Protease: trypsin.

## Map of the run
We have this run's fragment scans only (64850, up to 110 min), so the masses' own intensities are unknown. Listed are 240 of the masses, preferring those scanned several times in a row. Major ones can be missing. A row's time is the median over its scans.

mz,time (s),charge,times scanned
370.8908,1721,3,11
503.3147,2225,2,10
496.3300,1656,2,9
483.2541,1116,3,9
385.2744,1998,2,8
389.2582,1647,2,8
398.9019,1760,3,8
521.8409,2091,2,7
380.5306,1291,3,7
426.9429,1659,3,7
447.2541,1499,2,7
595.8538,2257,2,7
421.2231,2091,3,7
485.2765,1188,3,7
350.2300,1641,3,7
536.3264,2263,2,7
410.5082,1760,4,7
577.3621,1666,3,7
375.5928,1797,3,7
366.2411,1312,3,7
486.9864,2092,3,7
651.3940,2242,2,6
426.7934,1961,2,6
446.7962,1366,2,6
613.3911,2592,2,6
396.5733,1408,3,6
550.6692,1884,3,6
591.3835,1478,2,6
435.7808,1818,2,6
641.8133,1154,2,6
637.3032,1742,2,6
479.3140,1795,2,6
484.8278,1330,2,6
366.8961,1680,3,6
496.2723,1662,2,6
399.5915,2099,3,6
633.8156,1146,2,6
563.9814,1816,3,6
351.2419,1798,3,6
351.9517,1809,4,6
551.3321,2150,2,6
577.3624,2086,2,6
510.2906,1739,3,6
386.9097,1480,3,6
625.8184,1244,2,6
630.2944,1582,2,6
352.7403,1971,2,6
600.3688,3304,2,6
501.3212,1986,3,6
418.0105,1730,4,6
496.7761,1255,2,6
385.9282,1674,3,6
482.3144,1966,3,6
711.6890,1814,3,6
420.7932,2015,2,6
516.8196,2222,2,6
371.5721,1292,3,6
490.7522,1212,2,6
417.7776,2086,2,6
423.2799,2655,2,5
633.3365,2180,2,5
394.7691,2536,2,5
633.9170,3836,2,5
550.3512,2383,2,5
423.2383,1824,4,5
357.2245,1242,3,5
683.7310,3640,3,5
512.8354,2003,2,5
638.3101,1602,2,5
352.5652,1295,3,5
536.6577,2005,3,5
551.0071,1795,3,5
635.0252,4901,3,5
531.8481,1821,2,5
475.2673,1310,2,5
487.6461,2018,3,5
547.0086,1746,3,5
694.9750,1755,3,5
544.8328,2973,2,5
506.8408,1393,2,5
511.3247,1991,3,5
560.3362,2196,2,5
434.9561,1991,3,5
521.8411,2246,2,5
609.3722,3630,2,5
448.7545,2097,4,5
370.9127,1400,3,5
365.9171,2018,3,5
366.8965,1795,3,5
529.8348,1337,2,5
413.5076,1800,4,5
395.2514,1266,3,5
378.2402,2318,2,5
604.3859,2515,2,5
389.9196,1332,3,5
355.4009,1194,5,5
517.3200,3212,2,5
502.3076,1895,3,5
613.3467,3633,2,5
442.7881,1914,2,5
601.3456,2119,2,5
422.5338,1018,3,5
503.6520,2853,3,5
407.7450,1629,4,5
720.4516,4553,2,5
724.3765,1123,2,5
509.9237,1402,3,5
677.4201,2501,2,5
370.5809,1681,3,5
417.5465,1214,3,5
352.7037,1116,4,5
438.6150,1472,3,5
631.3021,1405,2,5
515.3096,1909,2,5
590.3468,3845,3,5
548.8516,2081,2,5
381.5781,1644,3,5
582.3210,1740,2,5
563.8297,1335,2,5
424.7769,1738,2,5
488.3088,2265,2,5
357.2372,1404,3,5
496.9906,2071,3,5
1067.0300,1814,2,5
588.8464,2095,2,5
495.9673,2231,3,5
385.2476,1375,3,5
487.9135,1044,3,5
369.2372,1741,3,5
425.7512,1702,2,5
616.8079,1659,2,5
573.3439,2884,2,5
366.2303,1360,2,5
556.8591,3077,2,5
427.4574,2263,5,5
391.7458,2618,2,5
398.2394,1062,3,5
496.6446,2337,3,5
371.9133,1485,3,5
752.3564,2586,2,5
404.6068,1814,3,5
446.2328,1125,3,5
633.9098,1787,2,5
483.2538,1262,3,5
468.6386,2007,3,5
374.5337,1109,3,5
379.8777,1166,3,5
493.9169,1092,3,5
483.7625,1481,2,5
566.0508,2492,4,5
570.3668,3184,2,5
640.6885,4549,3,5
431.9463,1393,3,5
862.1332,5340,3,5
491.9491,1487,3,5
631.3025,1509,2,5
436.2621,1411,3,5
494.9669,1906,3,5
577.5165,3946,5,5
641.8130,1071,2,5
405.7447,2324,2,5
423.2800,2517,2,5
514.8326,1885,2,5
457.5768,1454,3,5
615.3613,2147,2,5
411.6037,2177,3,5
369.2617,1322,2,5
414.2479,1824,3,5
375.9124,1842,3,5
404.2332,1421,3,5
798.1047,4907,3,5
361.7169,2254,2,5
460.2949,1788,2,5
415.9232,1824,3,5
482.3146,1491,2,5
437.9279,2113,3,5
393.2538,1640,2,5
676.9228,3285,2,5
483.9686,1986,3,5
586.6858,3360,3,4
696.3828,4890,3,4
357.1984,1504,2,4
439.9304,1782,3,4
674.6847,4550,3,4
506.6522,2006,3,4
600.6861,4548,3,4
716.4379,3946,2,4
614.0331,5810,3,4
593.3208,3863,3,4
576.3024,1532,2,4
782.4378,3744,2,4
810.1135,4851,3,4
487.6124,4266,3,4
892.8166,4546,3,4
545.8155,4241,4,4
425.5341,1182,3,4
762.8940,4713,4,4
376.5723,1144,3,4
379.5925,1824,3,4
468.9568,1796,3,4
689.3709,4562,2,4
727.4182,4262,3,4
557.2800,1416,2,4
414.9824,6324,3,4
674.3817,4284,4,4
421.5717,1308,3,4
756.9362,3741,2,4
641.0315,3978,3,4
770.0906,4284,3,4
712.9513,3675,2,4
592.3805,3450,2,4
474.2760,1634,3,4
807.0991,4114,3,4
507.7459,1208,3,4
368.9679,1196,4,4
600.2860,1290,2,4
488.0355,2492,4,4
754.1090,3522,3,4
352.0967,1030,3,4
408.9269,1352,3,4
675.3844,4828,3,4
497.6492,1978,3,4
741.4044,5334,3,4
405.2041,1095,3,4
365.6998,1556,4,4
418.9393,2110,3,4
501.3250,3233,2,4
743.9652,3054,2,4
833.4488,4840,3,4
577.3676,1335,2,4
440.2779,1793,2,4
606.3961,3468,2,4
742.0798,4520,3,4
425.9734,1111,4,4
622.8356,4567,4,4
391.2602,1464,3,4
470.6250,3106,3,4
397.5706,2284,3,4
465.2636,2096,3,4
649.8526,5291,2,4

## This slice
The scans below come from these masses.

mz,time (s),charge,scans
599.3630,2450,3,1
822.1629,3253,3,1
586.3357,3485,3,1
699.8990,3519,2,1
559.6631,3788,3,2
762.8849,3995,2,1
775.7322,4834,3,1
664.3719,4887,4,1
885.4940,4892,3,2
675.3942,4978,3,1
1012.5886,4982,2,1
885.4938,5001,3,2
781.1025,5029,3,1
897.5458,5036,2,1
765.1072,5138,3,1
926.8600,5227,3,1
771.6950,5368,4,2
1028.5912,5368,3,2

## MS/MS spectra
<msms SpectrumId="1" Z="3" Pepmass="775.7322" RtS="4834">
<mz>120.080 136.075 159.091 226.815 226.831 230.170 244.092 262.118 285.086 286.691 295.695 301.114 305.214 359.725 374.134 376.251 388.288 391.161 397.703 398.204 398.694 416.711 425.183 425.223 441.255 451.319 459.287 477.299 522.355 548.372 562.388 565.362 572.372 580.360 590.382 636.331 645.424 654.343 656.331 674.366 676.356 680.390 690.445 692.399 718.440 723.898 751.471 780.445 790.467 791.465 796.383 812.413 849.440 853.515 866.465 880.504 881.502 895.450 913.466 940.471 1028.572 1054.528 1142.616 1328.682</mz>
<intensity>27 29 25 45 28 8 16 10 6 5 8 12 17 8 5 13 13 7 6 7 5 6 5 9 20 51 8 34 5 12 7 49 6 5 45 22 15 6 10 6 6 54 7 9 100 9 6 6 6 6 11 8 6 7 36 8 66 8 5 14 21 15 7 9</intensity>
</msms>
Best match: [TMTpro]-ATIQYFNEGMWDNK[TMTpro]
Match confidence: confident
Alternative assignments: none
Peak labels: 120.080 F immonium | 136.075 Y immonium | 159.091 W immonium | 244.092 int. NE | 262.118 int. FN | 301.114 int. NEG | 305.214 tag ion | 376.251 b1 | 391.161 int. FNE | 425.183 int. YFN | 425.223 y4-NH3++ | 451.319 y1 | 459.287 b2-H2O | 477.299 b2 | 562.388 a3 | 565.362 y2 | 572.372 b3-H2O | 590.382 b3 | 680.390 y3 | 690.445 a4 | 718.440 b4 | 849.440 y4-NH3 | 866.465 y4 | 881.502 b5 | 1028.572 b6 | 1054.528 y6 | 1142.616 b7 | 1328.682 b9

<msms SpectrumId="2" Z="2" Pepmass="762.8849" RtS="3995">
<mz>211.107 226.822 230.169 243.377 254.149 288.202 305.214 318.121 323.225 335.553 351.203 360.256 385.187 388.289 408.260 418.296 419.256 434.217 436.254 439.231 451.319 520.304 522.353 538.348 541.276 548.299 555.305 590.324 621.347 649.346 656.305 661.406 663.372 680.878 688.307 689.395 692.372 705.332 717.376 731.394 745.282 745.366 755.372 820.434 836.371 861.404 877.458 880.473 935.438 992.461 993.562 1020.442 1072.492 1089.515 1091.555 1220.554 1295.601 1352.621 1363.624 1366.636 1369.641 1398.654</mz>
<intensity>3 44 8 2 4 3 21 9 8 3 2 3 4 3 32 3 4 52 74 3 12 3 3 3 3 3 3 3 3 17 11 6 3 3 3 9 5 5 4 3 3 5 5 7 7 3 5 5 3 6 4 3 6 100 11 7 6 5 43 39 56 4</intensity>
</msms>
Best match: [TMTpro]-MPGVMGVDVC[Carbamidomethyl]R
Match confidence: confident
Alternative assignments: none
Peak labels: 254.149 int. PGV | 305.214 tag ion | 318.121 y2-NH3 | 385.187 int. PGVM | 408.260 a1 | 434.217 y3 | 436.254 b1 | 541.276 int. PGVMGV | 590.324 b3 | 688.307 y6-NH3 | 689.395 b4 | 705.332 y6 | 820.434 b5 | 836.371 y7 | 877.458 b6 | 935.438 y8 | 992.461 y9 | 1072.492 y10-NH3 | 1089.515 y10 | 1091.555 b8

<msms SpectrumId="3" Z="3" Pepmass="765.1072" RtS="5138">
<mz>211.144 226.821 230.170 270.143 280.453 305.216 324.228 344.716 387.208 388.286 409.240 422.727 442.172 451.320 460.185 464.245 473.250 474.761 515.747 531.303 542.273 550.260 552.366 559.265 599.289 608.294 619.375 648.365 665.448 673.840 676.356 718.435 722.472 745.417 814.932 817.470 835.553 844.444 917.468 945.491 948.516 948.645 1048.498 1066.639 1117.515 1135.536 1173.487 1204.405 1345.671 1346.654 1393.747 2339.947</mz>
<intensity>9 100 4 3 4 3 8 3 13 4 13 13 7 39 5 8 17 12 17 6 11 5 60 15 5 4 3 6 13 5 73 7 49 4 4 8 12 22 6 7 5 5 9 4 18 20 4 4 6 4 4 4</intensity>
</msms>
Best match: [TMTpro]-EGGQPATCSPLLLGITK[TMTpro]
Match confidence: confident
Alternative assignments: none
Peak labels: 211.144 int. PL | 270.143 int. PAT | 305.216 tag ion | 324.228 int. PLL | 451.320 y1 | 460.185 int. PATCS | 552.366 y2 | 648.365 a4 | 665.448 y3 | 676.356 b4 | 722.472 y4 | 835.553 y5 | 844.444 b6 | 945.491 b7 | 948.645 y6 | 1048.498 b8 | 1117.515 b9-H2O | 1135.536 b9 | 1345.671 b11

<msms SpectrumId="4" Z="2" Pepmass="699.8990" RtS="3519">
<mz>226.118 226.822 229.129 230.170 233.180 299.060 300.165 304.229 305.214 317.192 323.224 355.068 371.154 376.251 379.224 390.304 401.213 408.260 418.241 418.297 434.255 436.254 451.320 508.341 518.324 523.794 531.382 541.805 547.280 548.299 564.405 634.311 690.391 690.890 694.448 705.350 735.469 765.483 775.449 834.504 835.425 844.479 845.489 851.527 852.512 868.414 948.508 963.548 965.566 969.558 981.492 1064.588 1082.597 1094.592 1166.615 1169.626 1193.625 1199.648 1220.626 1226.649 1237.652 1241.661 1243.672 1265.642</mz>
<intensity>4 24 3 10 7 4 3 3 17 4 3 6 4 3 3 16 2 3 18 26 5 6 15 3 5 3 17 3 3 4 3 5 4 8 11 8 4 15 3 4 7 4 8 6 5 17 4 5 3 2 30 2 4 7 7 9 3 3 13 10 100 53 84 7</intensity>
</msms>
Best match: [TMTpro]-ILYASETAAR
Match confidence: confident
Alternative assignments: none
Peak labels: 229.129 y2-NH3 | 300.165 y3-NH3 | 305.214 tag ion | 317.192 y3 | 390.304 a1 | 401.213 y4-NH3 | 418.241 y4 | 418.297 b1 | 531.382 b2 | 547.280 y5 | 634.311 y6 | 690.890 p-H2O++ | 694.448 b3 | 705.350 y7 | 765.483 b4 | 834.504 b5-H2O | 852.512 b5 | 868.414 y8 | 963.548 b6-H2O | 981.492 y9 | 1064.588 b7-H2O | 1082.597 b7

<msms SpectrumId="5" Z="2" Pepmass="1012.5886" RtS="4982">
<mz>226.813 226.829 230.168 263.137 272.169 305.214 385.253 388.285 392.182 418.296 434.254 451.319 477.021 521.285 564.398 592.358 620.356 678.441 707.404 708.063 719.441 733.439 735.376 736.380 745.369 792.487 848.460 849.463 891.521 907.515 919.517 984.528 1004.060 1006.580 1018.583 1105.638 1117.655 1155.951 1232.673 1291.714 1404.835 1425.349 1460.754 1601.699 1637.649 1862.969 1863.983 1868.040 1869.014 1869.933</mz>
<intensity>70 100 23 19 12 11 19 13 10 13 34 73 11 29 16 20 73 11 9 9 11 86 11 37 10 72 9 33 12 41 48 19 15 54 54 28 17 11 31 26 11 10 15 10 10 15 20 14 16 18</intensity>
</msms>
Best match: [TMTpro]-ESVIWVVDGGNIK[TMTpro]
Match confidence: confident
Alternative assignments: none
Peak labels: 305.214 tag ion | 434.254 b1 | 451.319 y1 | 521.285 b2 | 564.398 y2 | 592.358 a3 | 620.356 b3 | 678.441 y3 | 733.439 b4 | 792.487 y5 | 891.521 a5 | 907.515 y6 | 919.517 b5 | 1004.060 p-NH3++ | 1006.580 y7 | 1018.583 b6 | 1105.638 y8 | 1117.655 b7 | 1232.673 b8 | 1291.714 y9 | 1404.835 y10 | 1460.754 b11

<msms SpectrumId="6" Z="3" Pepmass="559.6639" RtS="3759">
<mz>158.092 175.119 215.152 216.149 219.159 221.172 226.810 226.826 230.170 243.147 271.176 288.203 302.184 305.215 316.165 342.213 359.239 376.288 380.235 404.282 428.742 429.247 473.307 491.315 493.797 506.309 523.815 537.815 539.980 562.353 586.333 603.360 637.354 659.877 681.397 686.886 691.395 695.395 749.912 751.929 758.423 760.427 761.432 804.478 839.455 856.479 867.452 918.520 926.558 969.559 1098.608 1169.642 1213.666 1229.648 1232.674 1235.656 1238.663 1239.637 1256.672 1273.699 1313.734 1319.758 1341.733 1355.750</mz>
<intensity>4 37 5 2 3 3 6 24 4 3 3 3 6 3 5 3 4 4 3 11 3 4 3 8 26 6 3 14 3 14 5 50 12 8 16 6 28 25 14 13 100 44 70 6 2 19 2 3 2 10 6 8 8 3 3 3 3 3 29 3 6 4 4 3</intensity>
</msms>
Best match: [TMTpro]-VSAELNRPFAIR
Match confidence: confident
Alternative assignments: none
Peak labels: 158.092 y1-NH3 | 175.119 y1 | 271.176 y2-NH3 | 288.203 y2 | 302.184 y5++ | 305.215 tag ion | 316.165 int. PFA | 342.213 y3-NH3 | 359.239 y3 | 376.288 a1 | 380.235 y6++ | 404.282 b1 | 428.742 y7-NH3++ | 429.247 int. PFAI | 473.307 b2-H2O | 491.315 b2 | 493.797 y8++ | 506.309 y4 | 537.815 b7++ | 562.353 b3 | 603.360 y5 | 637.354 y11++ | 659.877 b9++ | 686.886 b10-NH3++ | 691.395 b4 | 695.395 b10++ | 751.929 b11++ | 804.478 b5 | 856.479 y7-NH3 | 918.520 b6 | 969.559 y8-NH3 | 1098.608 y9-NH3 | 1169.642 y10-NH3 | 1256.672 y11-NH3 | 1273.699 y11

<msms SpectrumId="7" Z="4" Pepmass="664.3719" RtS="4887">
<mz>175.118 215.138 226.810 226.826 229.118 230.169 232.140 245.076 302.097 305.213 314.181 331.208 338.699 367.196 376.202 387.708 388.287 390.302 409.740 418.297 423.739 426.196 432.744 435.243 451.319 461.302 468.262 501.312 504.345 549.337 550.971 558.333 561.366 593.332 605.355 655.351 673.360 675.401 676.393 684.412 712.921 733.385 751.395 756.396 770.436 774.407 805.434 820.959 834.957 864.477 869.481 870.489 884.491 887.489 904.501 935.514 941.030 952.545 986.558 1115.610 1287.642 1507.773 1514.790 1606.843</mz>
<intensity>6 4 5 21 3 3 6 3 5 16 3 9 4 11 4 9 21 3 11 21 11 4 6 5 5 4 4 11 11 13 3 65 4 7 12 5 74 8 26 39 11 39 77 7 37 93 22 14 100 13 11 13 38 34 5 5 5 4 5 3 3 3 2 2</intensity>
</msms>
Best match: [TMTpro]-LMDSIAK[TMTpro]GDEVLTN[Deamidated]GGLVGR
Match confidence: confident
Alternative assignments: none
Peak labels: 175.118 y1 | 215.138 int. LT | 229.118 int. EV | 232.140 y2 | 245.076 int. DE | 302.097 int. GDE | 305.213 tag ion | 314.181 y3-NH3 | 331.208 y3 | 387.708 y8++ | 390.302 a1 | 418.297 b1 | 435.243 y9-H2O++ | 501.312 y5 | 504.345 int. AK[TMTpro] | 549.337 b2 | 558.333 y6 | 561.366 int. AK[TMTpro]G | 605.355 int. K[TMTpro]GD | 673.360 y7 | 675.401 b7-H2O++ | 676.393 int. AK[TMTpro]GD | 684.412 b7++ | 712.921 b8++ | 733.385 b4-H2O | 751.395 b4 | 756.396 y8-H2O | 770.436 b9++ | 774.407 y8 | 834.957 b10++ | 864.477 b5 | 869.481 y9-H2O | 884.491 b11++ | 887.489 y9 | 935.514 b6 | 941.030 b12++ | 952.545 y16++ | 986.558 y10 | 1115.610 y11 | 1287.642 y13

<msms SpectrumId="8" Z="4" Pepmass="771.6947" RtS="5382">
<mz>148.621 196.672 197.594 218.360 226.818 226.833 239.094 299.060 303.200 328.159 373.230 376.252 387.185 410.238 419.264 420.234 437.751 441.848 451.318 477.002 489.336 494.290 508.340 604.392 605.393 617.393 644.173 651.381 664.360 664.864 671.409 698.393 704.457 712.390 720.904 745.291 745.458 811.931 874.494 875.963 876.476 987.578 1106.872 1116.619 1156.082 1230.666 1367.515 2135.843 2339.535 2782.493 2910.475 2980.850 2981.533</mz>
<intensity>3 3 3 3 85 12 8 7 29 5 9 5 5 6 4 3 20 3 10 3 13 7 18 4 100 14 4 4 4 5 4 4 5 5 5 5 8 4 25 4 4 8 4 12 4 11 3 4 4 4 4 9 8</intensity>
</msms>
Best match: [TMTpro]-AIQQQ[Deamidated]IENPLAQQILSGELVPGK[TMTpro]
Match confidence: confident
Alternative assignments: none
Peak labels: 303.200 y3++ | 328.159 int. AQQ | 376.252 b1 | 387.185 int. LSGE | 410.238 int. PLAQ | 451.318 y1 | 489.336 b2 | 508.340 y2 | 605.393 y3 | 617.393 b3 | 651.381 int. PLAQQI | 704.457 y4 | 745.458 b4 | 874.494 b5 | 987.578 b6 | 1116.619 b7 | 1230.666 b8

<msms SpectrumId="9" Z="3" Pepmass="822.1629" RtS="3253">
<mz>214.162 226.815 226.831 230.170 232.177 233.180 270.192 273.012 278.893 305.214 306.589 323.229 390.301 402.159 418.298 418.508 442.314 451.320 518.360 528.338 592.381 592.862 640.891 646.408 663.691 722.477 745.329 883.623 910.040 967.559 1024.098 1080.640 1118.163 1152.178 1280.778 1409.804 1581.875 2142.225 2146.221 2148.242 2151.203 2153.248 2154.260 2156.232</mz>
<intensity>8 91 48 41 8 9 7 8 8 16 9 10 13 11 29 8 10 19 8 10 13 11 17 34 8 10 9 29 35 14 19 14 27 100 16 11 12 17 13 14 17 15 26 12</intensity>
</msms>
Best match: [TMTpro]-ILDSK[TMTpro]DEGDK[TMTpro]K[TMTpro]
Match confidence: confident
Alternative assignments: none
Peak labels: 305.214 tag ion | 390.301 a1 | 418.298 b1 | 442.314 y2++ | 451.320 y1 | 528.338 y4++ | 592.862 y5++ | 640.891 b6++ | 646.408 b3 | 883.623 y2 | 910.040 y8++ | 967.559 y9++ | 1024.098 y10++ | 1280.778 b6 | 1409.804 b7 | 1581.875 b9

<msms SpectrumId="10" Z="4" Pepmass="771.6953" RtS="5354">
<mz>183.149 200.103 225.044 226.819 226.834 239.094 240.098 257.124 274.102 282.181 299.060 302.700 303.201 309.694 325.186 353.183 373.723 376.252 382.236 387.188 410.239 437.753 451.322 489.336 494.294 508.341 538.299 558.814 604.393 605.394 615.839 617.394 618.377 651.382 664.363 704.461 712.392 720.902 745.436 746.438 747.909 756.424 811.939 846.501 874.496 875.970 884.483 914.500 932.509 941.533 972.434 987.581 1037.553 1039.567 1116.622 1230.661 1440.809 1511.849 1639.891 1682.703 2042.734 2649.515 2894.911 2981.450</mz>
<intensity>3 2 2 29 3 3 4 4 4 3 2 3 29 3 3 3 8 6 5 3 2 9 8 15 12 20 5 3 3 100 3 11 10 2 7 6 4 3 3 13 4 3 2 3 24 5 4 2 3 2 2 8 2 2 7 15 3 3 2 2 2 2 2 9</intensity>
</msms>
Same precursor as scan 8 and at about the same time. A modification may sit on another residue here, which would move the fragments between the two sites. Shared peaks include scan 8's b6, b7, b8, y1, y2, y3, y3++ and y4.
Best match: [TMTpro]-AIQ[Deamidated]QQIENPLAQQILSGELVPGK[TMTpro]
Match confidence: likely
Alternative assignments: [TMTpro]-AIQQ[Deamidated]QIENPLAQQILSGELVPGK[TMTpro], unlikely
Positional isomers that this scan does not fully resolve.
Peak labels (first sequence): 200.103 int. AQ | 257.124 int. QQ | 274.102 int. SGE | 282.181 int. PLA | 303.201 y3++ | 325.186 int. NPL | 376.252 b1 | 387.188 int. LSGE | 410.239 int. PLAQ | 451.322 y1 | 489.336 b2 | 508.341 y2 | 538.299 int. PLAQQ | 605.394 y3 | 618.377 b3 | 651.382 int. PLAQQI | 704.461 y4 | 746.438 b4 | 846.501 a5 | 874.496 b5 | 987.581 b6 | 1116.622 b7 | 1230.661 b8 | 1440.809 b10 | 1511.849 b11 | 1639.891 b12

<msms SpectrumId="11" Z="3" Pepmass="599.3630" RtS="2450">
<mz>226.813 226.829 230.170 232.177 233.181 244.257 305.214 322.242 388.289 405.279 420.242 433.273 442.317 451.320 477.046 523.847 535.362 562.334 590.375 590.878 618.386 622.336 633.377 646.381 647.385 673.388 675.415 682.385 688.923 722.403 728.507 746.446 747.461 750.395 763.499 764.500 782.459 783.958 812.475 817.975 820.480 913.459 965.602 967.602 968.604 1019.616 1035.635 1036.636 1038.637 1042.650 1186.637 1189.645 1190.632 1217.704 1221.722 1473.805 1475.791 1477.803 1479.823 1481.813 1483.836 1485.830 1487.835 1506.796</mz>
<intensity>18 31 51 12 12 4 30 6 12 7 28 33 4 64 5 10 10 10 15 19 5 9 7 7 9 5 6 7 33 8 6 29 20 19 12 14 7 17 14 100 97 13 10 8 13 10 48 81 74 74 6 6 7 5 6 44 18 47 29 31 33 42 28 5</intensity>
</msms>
Best match: [TMTpro]-DTTQYK[TMTpro]K[TMTpro]
Match confidence: probable
Alternative assignments: none
Peak labels: 305.214 tag ion | 420.242 b1 | 442.317 y2++ | 451.320 y1 | 523.847 y3++ | 622.336 b3 | 673.388 b6++ | 688.923 y6++ | 722.403 a4 | 750.395 b4 | 913.459 b5

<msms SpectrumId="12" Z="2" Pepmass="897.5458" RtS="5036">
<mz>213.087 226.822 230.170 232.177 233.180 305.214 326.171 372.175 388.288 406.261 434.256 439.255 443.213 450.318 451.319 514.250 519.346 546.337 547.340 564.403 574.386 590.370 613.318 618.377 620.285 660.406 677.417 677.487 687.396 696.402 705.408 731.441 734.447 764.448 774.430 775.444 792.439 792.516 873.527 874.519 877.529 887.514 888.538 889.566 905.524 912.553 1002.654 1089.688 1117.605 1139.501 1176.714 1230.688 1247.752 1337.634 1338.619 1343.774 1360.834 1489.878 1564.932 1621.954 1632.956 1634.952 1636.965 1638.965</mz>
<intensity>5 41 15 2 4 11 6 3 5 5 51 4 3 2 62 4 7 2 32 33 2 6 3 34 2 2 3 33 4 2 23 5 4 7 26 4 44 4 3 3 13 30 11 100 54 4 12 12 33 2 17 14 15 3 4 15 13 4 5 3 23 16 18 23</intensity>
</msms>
Best match: [TMTpro]-EIASSLPDILK[TMTpro]
Match confidence: confident
Alternative assignments: none
Peak labels: 213.087 int. PD | 305.214 tag ion | 326.171 int. LPD | 406.261 a1 | 434.256 b1 | 439.255 int. LPDI | 451.319 y1 | 519.346 a2 | 547.340 b2 | 564.403 y2 | 618.377 b3 | 677.417 a4 | 677.487 y3 | 687.396 b4-H2O | 705.408 b4 | 764.448 a5 | 774.430 b5-H2O | 792.439 b5 | 792.516 y4 | 877.529 a6 | 887.514 b6-H2O | 888.538 p-H2O++ | 889.566 y5 | 905.524 b6 | 1002.654 y6 | 1089.688 y7 | 1117.605 b8 | 1176.714 y8 | 1230.688 b9 | 1247.752 y9 | 1343.774 b10 | 1360.834 y10

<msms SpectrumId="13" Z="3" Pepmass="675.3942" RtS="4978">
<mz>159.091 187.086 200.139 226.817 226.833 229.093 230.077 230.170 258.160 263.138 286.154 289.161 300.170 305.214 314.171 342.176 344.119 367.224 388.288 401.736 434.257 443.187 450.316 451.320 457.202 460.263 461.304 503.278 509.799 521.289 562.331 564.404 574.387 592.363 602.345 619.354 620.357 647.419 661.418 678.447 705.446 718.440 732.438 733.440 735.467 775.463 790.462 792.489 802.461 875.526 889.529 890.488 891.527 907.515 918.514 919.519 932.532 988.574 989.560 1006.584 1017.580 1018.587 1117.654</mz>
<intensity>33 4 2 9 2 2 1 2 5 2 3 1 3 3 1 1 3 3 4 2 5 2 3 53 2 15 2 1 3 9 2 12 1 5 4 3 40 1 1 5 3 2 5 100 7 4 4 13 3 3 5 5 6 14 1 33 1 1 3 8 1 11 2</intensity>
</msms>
The same neutral mass as scan 5, in a different charge state and at about the same time. The peaks in common include that scan's b6, b7, y1, y2, y3, y5, y6 and y7.
Best match: [TMTpro]-ESVIWVVDGGNIK[TMTpro]
Match confidence: confident
Alternative assignments: none
Peak labels: 159.091 W immonium | 229.093 int. GGN | 230.077 int. DGG | 258.160 int. WV-CO | 286.154 int. WV | 300.170 int. IW | 305.214 tag ion | 314.171 int. VVD | 342.176 int. GGNI | 344.119 int. DGGN | 434.257 b1 | 451.320 y1 | 503.278 b2-H2O | 521.289 b2 | 564.404 y2 | 592.363 a3 | 602.345 b3-H2O | 620.357 b3 | 661.418 y3-NH3 | 678.447 y3 | 705.446 a4 | 718.440 y4-NH3 | 733.440 b4 | 735.467 y4 | 775.463 y5-NH3 | 792.489 y5 | 890.488 y6-NH3 | 891.527 a5 | 907.515 y6 | 919.519 b5 | 988.574 y7-H2O | 989.560 y7-NH3 | 1006.584 y7 | 1018.587 b6 | 1117.654 b7

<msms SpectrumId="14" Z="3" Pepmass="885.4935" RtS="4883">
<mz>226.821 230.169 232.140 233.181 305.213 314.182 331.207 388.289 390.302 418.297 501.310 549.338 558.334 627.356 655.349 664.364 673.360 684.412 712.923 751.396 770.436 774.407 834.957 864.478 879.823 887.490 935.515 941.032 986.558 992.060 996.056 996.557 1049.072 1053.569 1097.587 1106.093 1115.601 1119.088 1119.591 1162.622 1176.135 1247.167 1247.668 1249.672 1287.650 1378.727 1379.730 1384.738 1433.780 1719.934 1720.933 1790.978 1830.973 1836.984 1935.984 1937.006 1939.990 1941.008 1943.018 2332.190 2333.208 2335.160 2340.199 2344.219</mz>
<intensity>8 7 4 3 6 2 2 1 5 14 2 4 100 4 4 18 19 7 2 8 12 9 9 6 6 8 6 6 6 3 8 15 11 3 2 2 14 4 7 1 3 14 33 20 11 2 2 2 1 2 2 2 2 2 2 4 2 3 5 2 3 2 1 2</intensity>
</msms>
The same neutral mass as scan 7, at another charge and at about the same time. Shared peaks include scan 7's y5, y6, y7, y8, y9, y10, y11 and y13.
Best match: [TMTpro]-LMDSIAK[TMTpro]GDEVLTN[Deamidated]GGLVGR
Match confidence: confident
Alternative assignments: none
Peak labels: 232.140 y2 | 305.213 tag ion | 314.182 y3-NH3 | 331.207 y3 | 390.302 a1 | 418.297 b1 | 501.310 y5 | 549.338 b2 | 558.334 y6 | 664.364 b3 | 673.360 y7 | 684.412 b7++ | 712.923 b8++ | 751.396 b4 | 770.436 b9++ | 774.407 y8 | 834.957 b10++ | 864.478 b5 | 879.823 p-NH3+++ | 887.490 y9 | 935.515 b6 | 941.032 b12++ | 986.558 y10 | 996.056 y17++ | 996.557 y17++ isotope | 1049.072 b14++ | 1053.569 y18++ | 1097.587 y11-H2O | 1106.093 b16++ | 1115.601 y11 | 1119.088 y19++ | 1119.591 y19++ isotope | 1162.622 b17++ | 1287.650 y13 | 1719.934 y14 | 1720.933 y14 isotope | 1790.978 y15

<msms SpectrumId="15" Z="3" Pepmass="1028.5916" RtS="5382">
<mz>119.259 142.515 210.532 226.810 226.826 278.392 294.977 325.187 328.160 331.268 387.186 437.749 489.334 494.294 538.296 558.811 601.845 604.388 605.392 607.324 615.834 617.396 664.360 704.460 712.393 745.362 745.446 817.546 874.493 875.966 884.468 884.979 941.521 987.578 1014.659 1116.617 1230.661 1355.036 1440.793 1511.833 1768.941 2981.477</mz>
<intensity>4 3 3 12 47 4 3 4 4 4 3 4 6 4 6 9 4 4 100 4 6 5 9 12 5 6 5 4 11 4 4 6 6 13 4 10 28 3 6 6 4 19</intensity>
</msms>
The same neutral mass as scan 8, in a different charge state and at about the same time. Recurring here: that scan's b3, b4, b5, b6, b7, b8, y3 and y4.
Best match: [TMTpro]-AIQQQ[Deamidated]IENPLAQQILSGELVPGK[TMTpro]
Match confidence: probable
Alternative assignments: none
Peak labels: 325.187 int. NPL | 328.160 int. AQQ | 387.186 int. LSGE | 489.334 b2 | 538.296 int. PLAQQ | 605.392 y3 | 617.396 b3 | 704.460 y4 | 745.446 b4 | 817.546 y5 | 874.493 b5 | 987.578 b6 | 1116.617 b7 | 1230.661 b8 | 1440.793 b10 | 1511.833 b11

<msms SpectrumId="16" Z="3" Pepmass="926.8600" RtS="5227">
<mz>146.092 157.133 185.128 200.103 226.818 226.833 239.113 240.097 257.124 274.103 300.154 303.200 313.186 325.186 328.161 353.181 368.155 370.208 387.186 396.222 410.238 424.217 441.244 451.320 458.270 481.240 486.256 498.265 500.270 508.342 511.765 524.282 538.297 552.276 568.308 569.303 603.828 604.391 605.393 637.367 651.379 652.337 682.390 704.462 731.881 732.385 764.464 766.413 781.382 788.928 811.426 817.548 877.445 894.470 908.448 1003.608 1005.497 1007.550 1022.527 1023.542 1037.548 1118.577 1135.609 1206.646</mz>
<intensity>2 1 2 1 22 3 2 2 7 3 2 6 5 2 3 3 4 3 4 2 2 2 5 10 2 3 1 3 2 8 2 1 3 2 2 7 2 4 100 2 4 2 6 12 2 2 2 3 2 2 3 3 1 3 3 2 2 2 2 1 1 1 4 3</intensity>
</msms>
Against scan 8, this peptide measures about 305.19 Da lighter. Shared peaks include scan 8's y1, y2, y3, y3++ and y4. Moved by the same mass: that scan's b5 to 569.303, b6 to 682.390, b7 to 811.426.
Best match: AIQQQIENPLAQQILSGELVPGK[TMTpro]
Match confidence: confident
Alternative assignments: none
Peak labels: 157.133 a2 | 185.128 b2 | 200.103 int. AQ | 257.124 int. QQ | 274.103 int. SGE | 300.154 int. GEL | 303.200 y3++ | 313.186 b3 | 325.186 int. NPL | 328.161 int. AQQ | 370.208 int. IQQ | 387.186 int. LSGE | 396.222 int. NPLA | 410.238 int. PLAQ | 424.217 b4-NH3 | 441.244 b4 | 451.320 y1 | 498.265 int. IQQQ | 508.342 y2 | 538.297 int. PLAQQ | 552.276 b5-NH3 | 569.303 b5 | 605.393 y3 | 651.379 int. PLAQQI | 682.390 b6 | 704.462 y4 | 811.426 b7 | 817.548 y5 | 908.448 b8-NH3 | 1003.608 y7 | 1005.497 b9-NH3 | 1022.527 b9 | 1118.577 b10-NH3 | 1135.609 b10 | 1206.646 b11

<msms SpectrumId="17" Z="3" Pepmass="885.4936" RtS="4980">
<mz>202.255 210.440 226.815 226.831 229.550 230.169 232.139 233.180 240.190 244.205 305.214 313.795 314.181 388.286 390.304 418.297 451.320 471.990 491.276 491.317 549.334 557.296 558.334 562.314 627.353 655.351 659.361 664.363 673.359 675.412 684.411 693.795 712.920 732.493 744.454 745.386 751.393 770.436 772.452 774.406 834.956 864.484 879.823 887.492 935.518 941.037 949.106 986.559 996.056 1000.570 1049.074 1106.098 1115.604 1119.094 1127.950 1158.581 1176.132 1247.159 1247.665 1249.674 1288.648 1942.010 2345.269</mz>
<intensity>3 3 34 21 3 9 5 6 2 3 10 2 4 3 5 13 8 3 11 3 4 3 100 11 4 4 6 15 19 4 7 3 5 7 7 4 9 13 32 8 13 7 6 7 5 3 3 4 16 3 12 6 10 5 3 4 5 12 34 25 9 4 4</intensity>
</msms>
The same precursor as scan 14, but 2 min later. The peaks in common include that scan's y6, y7, y8, y9, y10, y11, y17++ and y19++.
Best match: [TMTpro]-LMDSIAK[TMTpro]GDEVLTN[Deamidated]GGLVGR
Match confidence: confident
Alternative assignments: none
Peak labels: 232.139 y2 | 305.214 tag ion | 314.181 y3-NH3 | 390.304 a1 | 418.297 b1 | 549.334 b2 | 558.334 y6 | 664.363 b3 | 673.359 y7 | 675.412 b7-H2O++ | 684.411 b7++ | 712.920 b8++ | 751.393 b4 | 770.436 b9++ | 774.406 y8 | 834.956 b10++ | 864.484 b5 | 879.823 p-NH3+++ | 887.492 y9 | 935.518 b6 | 941.037 b12++ | 986.559 y10 | 996.056 y17++ | 1049.074 b14++ | 1106.098 b16++ | 1115.604 y11 | 1119.094 y19++

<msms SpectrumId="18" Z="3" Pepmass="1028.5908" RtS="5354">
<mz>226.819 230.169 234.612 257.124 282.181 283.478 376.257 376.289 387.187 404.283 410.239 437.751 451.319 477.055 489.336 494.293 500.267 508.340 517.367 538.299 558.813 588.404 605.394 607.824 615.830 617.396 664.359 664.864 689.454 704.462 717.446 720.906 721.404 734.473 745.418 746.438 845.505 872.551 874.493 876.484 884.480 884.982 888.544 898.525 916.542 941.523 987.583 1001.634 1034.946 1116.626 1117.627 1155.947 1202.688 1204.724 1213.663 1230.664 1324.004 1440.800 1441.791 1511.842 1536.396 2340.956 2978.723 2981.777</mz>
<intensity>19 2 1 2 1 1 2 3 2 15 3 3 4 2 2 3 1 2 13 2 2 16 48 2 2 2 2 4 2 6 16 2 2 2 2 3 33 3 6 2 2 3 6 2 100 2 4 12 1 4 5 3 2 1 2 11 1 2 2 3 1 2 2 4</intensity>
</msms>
The same neutral mass as scan 8, at another charge and at about the same time. A modification may sit on another residue here, which would move the fragments between the two sites. The peaks in common include scan 8's b5, b6, b7, b8, y1, y2, y3 and y4.
Best match: [TMTpro]-AIQQ[Deamidated]QIENPLAQQILSGELVPGK[TMTpro]
Match confidence: probable
Alternative assignments: none
Peak labels: 282.181 int. PLA | 376.257 b1 | 387.187 int. LSGE | 410.239 int. PLAQ | 451.319 y1 | 489.336 b2 | 508.340 y2 | 538.299 int. PLAQQ | 605.394 y3 | 617.396 b3 | 704.462 y4 | 746.438 b4 | 874.493 b5 | 987.583 b6 | 1116.626 b7 | 1117.627 b7 isotope | 1230.664 b8 | 1440.800 b10 | 1441.791 b10 isotope | 1511.842 b11

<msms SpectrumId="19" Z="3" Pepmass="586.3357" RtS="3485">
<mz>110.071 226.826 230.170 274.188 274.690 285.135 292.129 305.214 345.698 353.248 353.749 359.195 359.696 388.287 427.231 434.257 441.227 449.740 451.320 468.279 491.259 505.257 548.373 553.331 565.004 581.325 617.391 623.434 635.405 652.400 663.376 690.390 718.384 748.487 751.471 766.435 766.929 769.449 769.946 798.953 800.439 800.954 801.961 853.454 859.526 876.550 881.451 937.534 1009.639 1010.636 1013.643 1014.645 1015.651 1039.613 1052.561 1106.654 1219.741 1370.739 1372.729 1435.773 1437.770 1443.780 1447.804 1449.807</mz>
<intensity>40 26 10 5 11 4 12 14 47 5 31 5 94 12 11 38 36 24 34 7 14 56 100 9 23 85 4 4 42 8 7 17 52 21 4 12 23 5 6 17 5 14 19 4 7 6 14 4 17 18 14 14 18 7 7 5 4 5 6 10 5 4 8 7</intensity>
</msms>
Best match: [TMTpro]-EFHYQLSPK[TMTpro]
Match confidence: confident
Alternative assignments: none
Peak labels: 110.071 H immonium | 274.690 y2++ | 285.135 int. FH | 292.129 int. YQ | 305.214 tag ion | 359.696 b3++ | 434.257 b1 | 441.227 b4++ | 451.320 y1 | 505.257 b5++ | 548.373 y2 | 553.331 a2 | 581.325 b2 | 617.391 y3-H2O | 635.405 y3 | 690.390 a3 | 718.384 b3 | 748.487 y4 | 853.454 a4 | 859.526 y5-NH3 | 876.550 y5 | 881.451 b4 | 1039.613 y6

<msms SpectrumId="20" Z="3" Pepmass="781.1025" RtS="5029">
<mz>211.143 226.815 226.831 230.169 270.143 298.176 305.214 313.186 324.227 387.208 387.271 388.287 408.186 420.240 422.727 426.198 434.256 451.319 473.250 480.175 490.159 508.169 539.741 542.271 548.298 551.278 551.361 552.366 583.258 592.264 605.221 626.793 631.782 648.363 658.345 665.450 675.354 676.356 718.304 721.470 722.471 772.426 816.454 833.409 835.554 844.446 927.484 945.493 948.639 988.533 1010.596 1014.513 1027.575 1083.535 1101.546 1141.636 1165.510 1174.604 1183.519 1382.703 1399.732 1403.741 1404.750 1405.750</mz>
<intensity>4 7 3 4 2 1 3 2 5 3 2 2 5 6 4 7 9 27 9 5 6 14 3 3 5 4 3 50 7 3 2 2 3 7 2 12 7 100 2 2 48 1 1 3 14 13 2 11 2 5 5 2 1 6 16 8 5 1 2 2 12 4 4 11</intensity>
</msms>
Compared with scan 3, the neutral mass is about 47.99 Da heavier. Recurring here: scan 3's b6, b7, y1, y2, y3, y4, y5 and y6. Shifted by that mass: scan 3's b9 to 1183.519.
Best match: [TMTpro]-EGGQPATC[Trioxidation]SPLLLGITK[TMTpro]
Match confidence: probable
Alternative assignments: none
Peak labels: 211.143 int. PL | 270.143 int. PAT | 298.176 int. SPL | 305.214 tag ion | 324.227 y3-H2O++ | 434.256 b1 | 451.319 y1 | 508.169 int. PATC[Trioxidation]S | 548.298 b3 | 552.366 y2 | 605.221 int. PATC[Trioxidation]SP | 648.363 a4 | 658.345 b4-H2O | 665.450 y3 | 676.356 b4 | 722.471 y4 | 816.454 a6 | 835.554 y5 | 844.446 b6 | 927.484 b7-H2O | 945.493 b7 | 948.639 y6 | 1165.510 b9-H2O | 1183.519 b9

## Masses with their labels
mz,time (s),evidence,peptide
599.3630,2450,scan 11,[TMTpro]-DTTQYK[TMTpro]K[TMTpro]
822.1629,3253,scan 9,[TMTpro]-ILDSK[TMTpro]DEGDK[TMTpro]K[TMTpro]
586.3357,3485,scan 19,[TMTpro]-EFHYQLSPK[TMTpro]
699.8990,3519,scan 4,[TMTpro]-ILYASETAAR
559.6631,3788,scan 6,[TMTpro]-VSAELNRPFAIR
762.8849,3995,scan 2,[TMTpro]-MPGVMGVDVC[Carbamidomethyl]R
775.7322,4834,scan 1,[TMTpro]-ATIQYFNEGMWDNK[TMTpro]
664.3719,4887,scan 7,[TMTpro]-LMDSIAK[TMTpro]GDEVLTN[Deamidated]GGLVGR
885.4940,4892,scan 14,[TMTpro]-LMDSIAK[TMTpro]GDEVLTN[Deamidated]GGLVGR
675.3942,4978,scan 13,[TMTpro]-ESVIWVVDGGNIK[TMTpro]
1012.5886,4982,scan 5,[TMTpro]-ESVIWVVDGGNIK[TMTpro]
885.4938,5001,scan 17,[TMTpro]-LMDSIAK[TMTpro]GDEVLTN[Deamidated]GGLVGR
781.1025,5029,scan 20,[TMTpro]-EGGQPATC[Trioxidation]SPLLLGITK[TMTpro]
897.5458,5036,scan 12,[TMTpro]-EIASSLPDILK[TMTpro]
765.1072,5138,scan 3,[TMTpro]-EGGQPATCSPLLLGITK[TMTpro]
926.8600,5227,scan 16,AIQQQIENPLAQQILSGELVPGK[TMTpro]
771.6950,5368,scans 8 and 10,[TMTpro]-AIQQQ[Deamidated]IENPLAQQILSGELVPGK[TMTpro]
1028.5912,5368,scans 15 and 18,[TMTpro]-AIQQQ[Deamidated]IENPLAQQILSGELVPGK[TMTpro]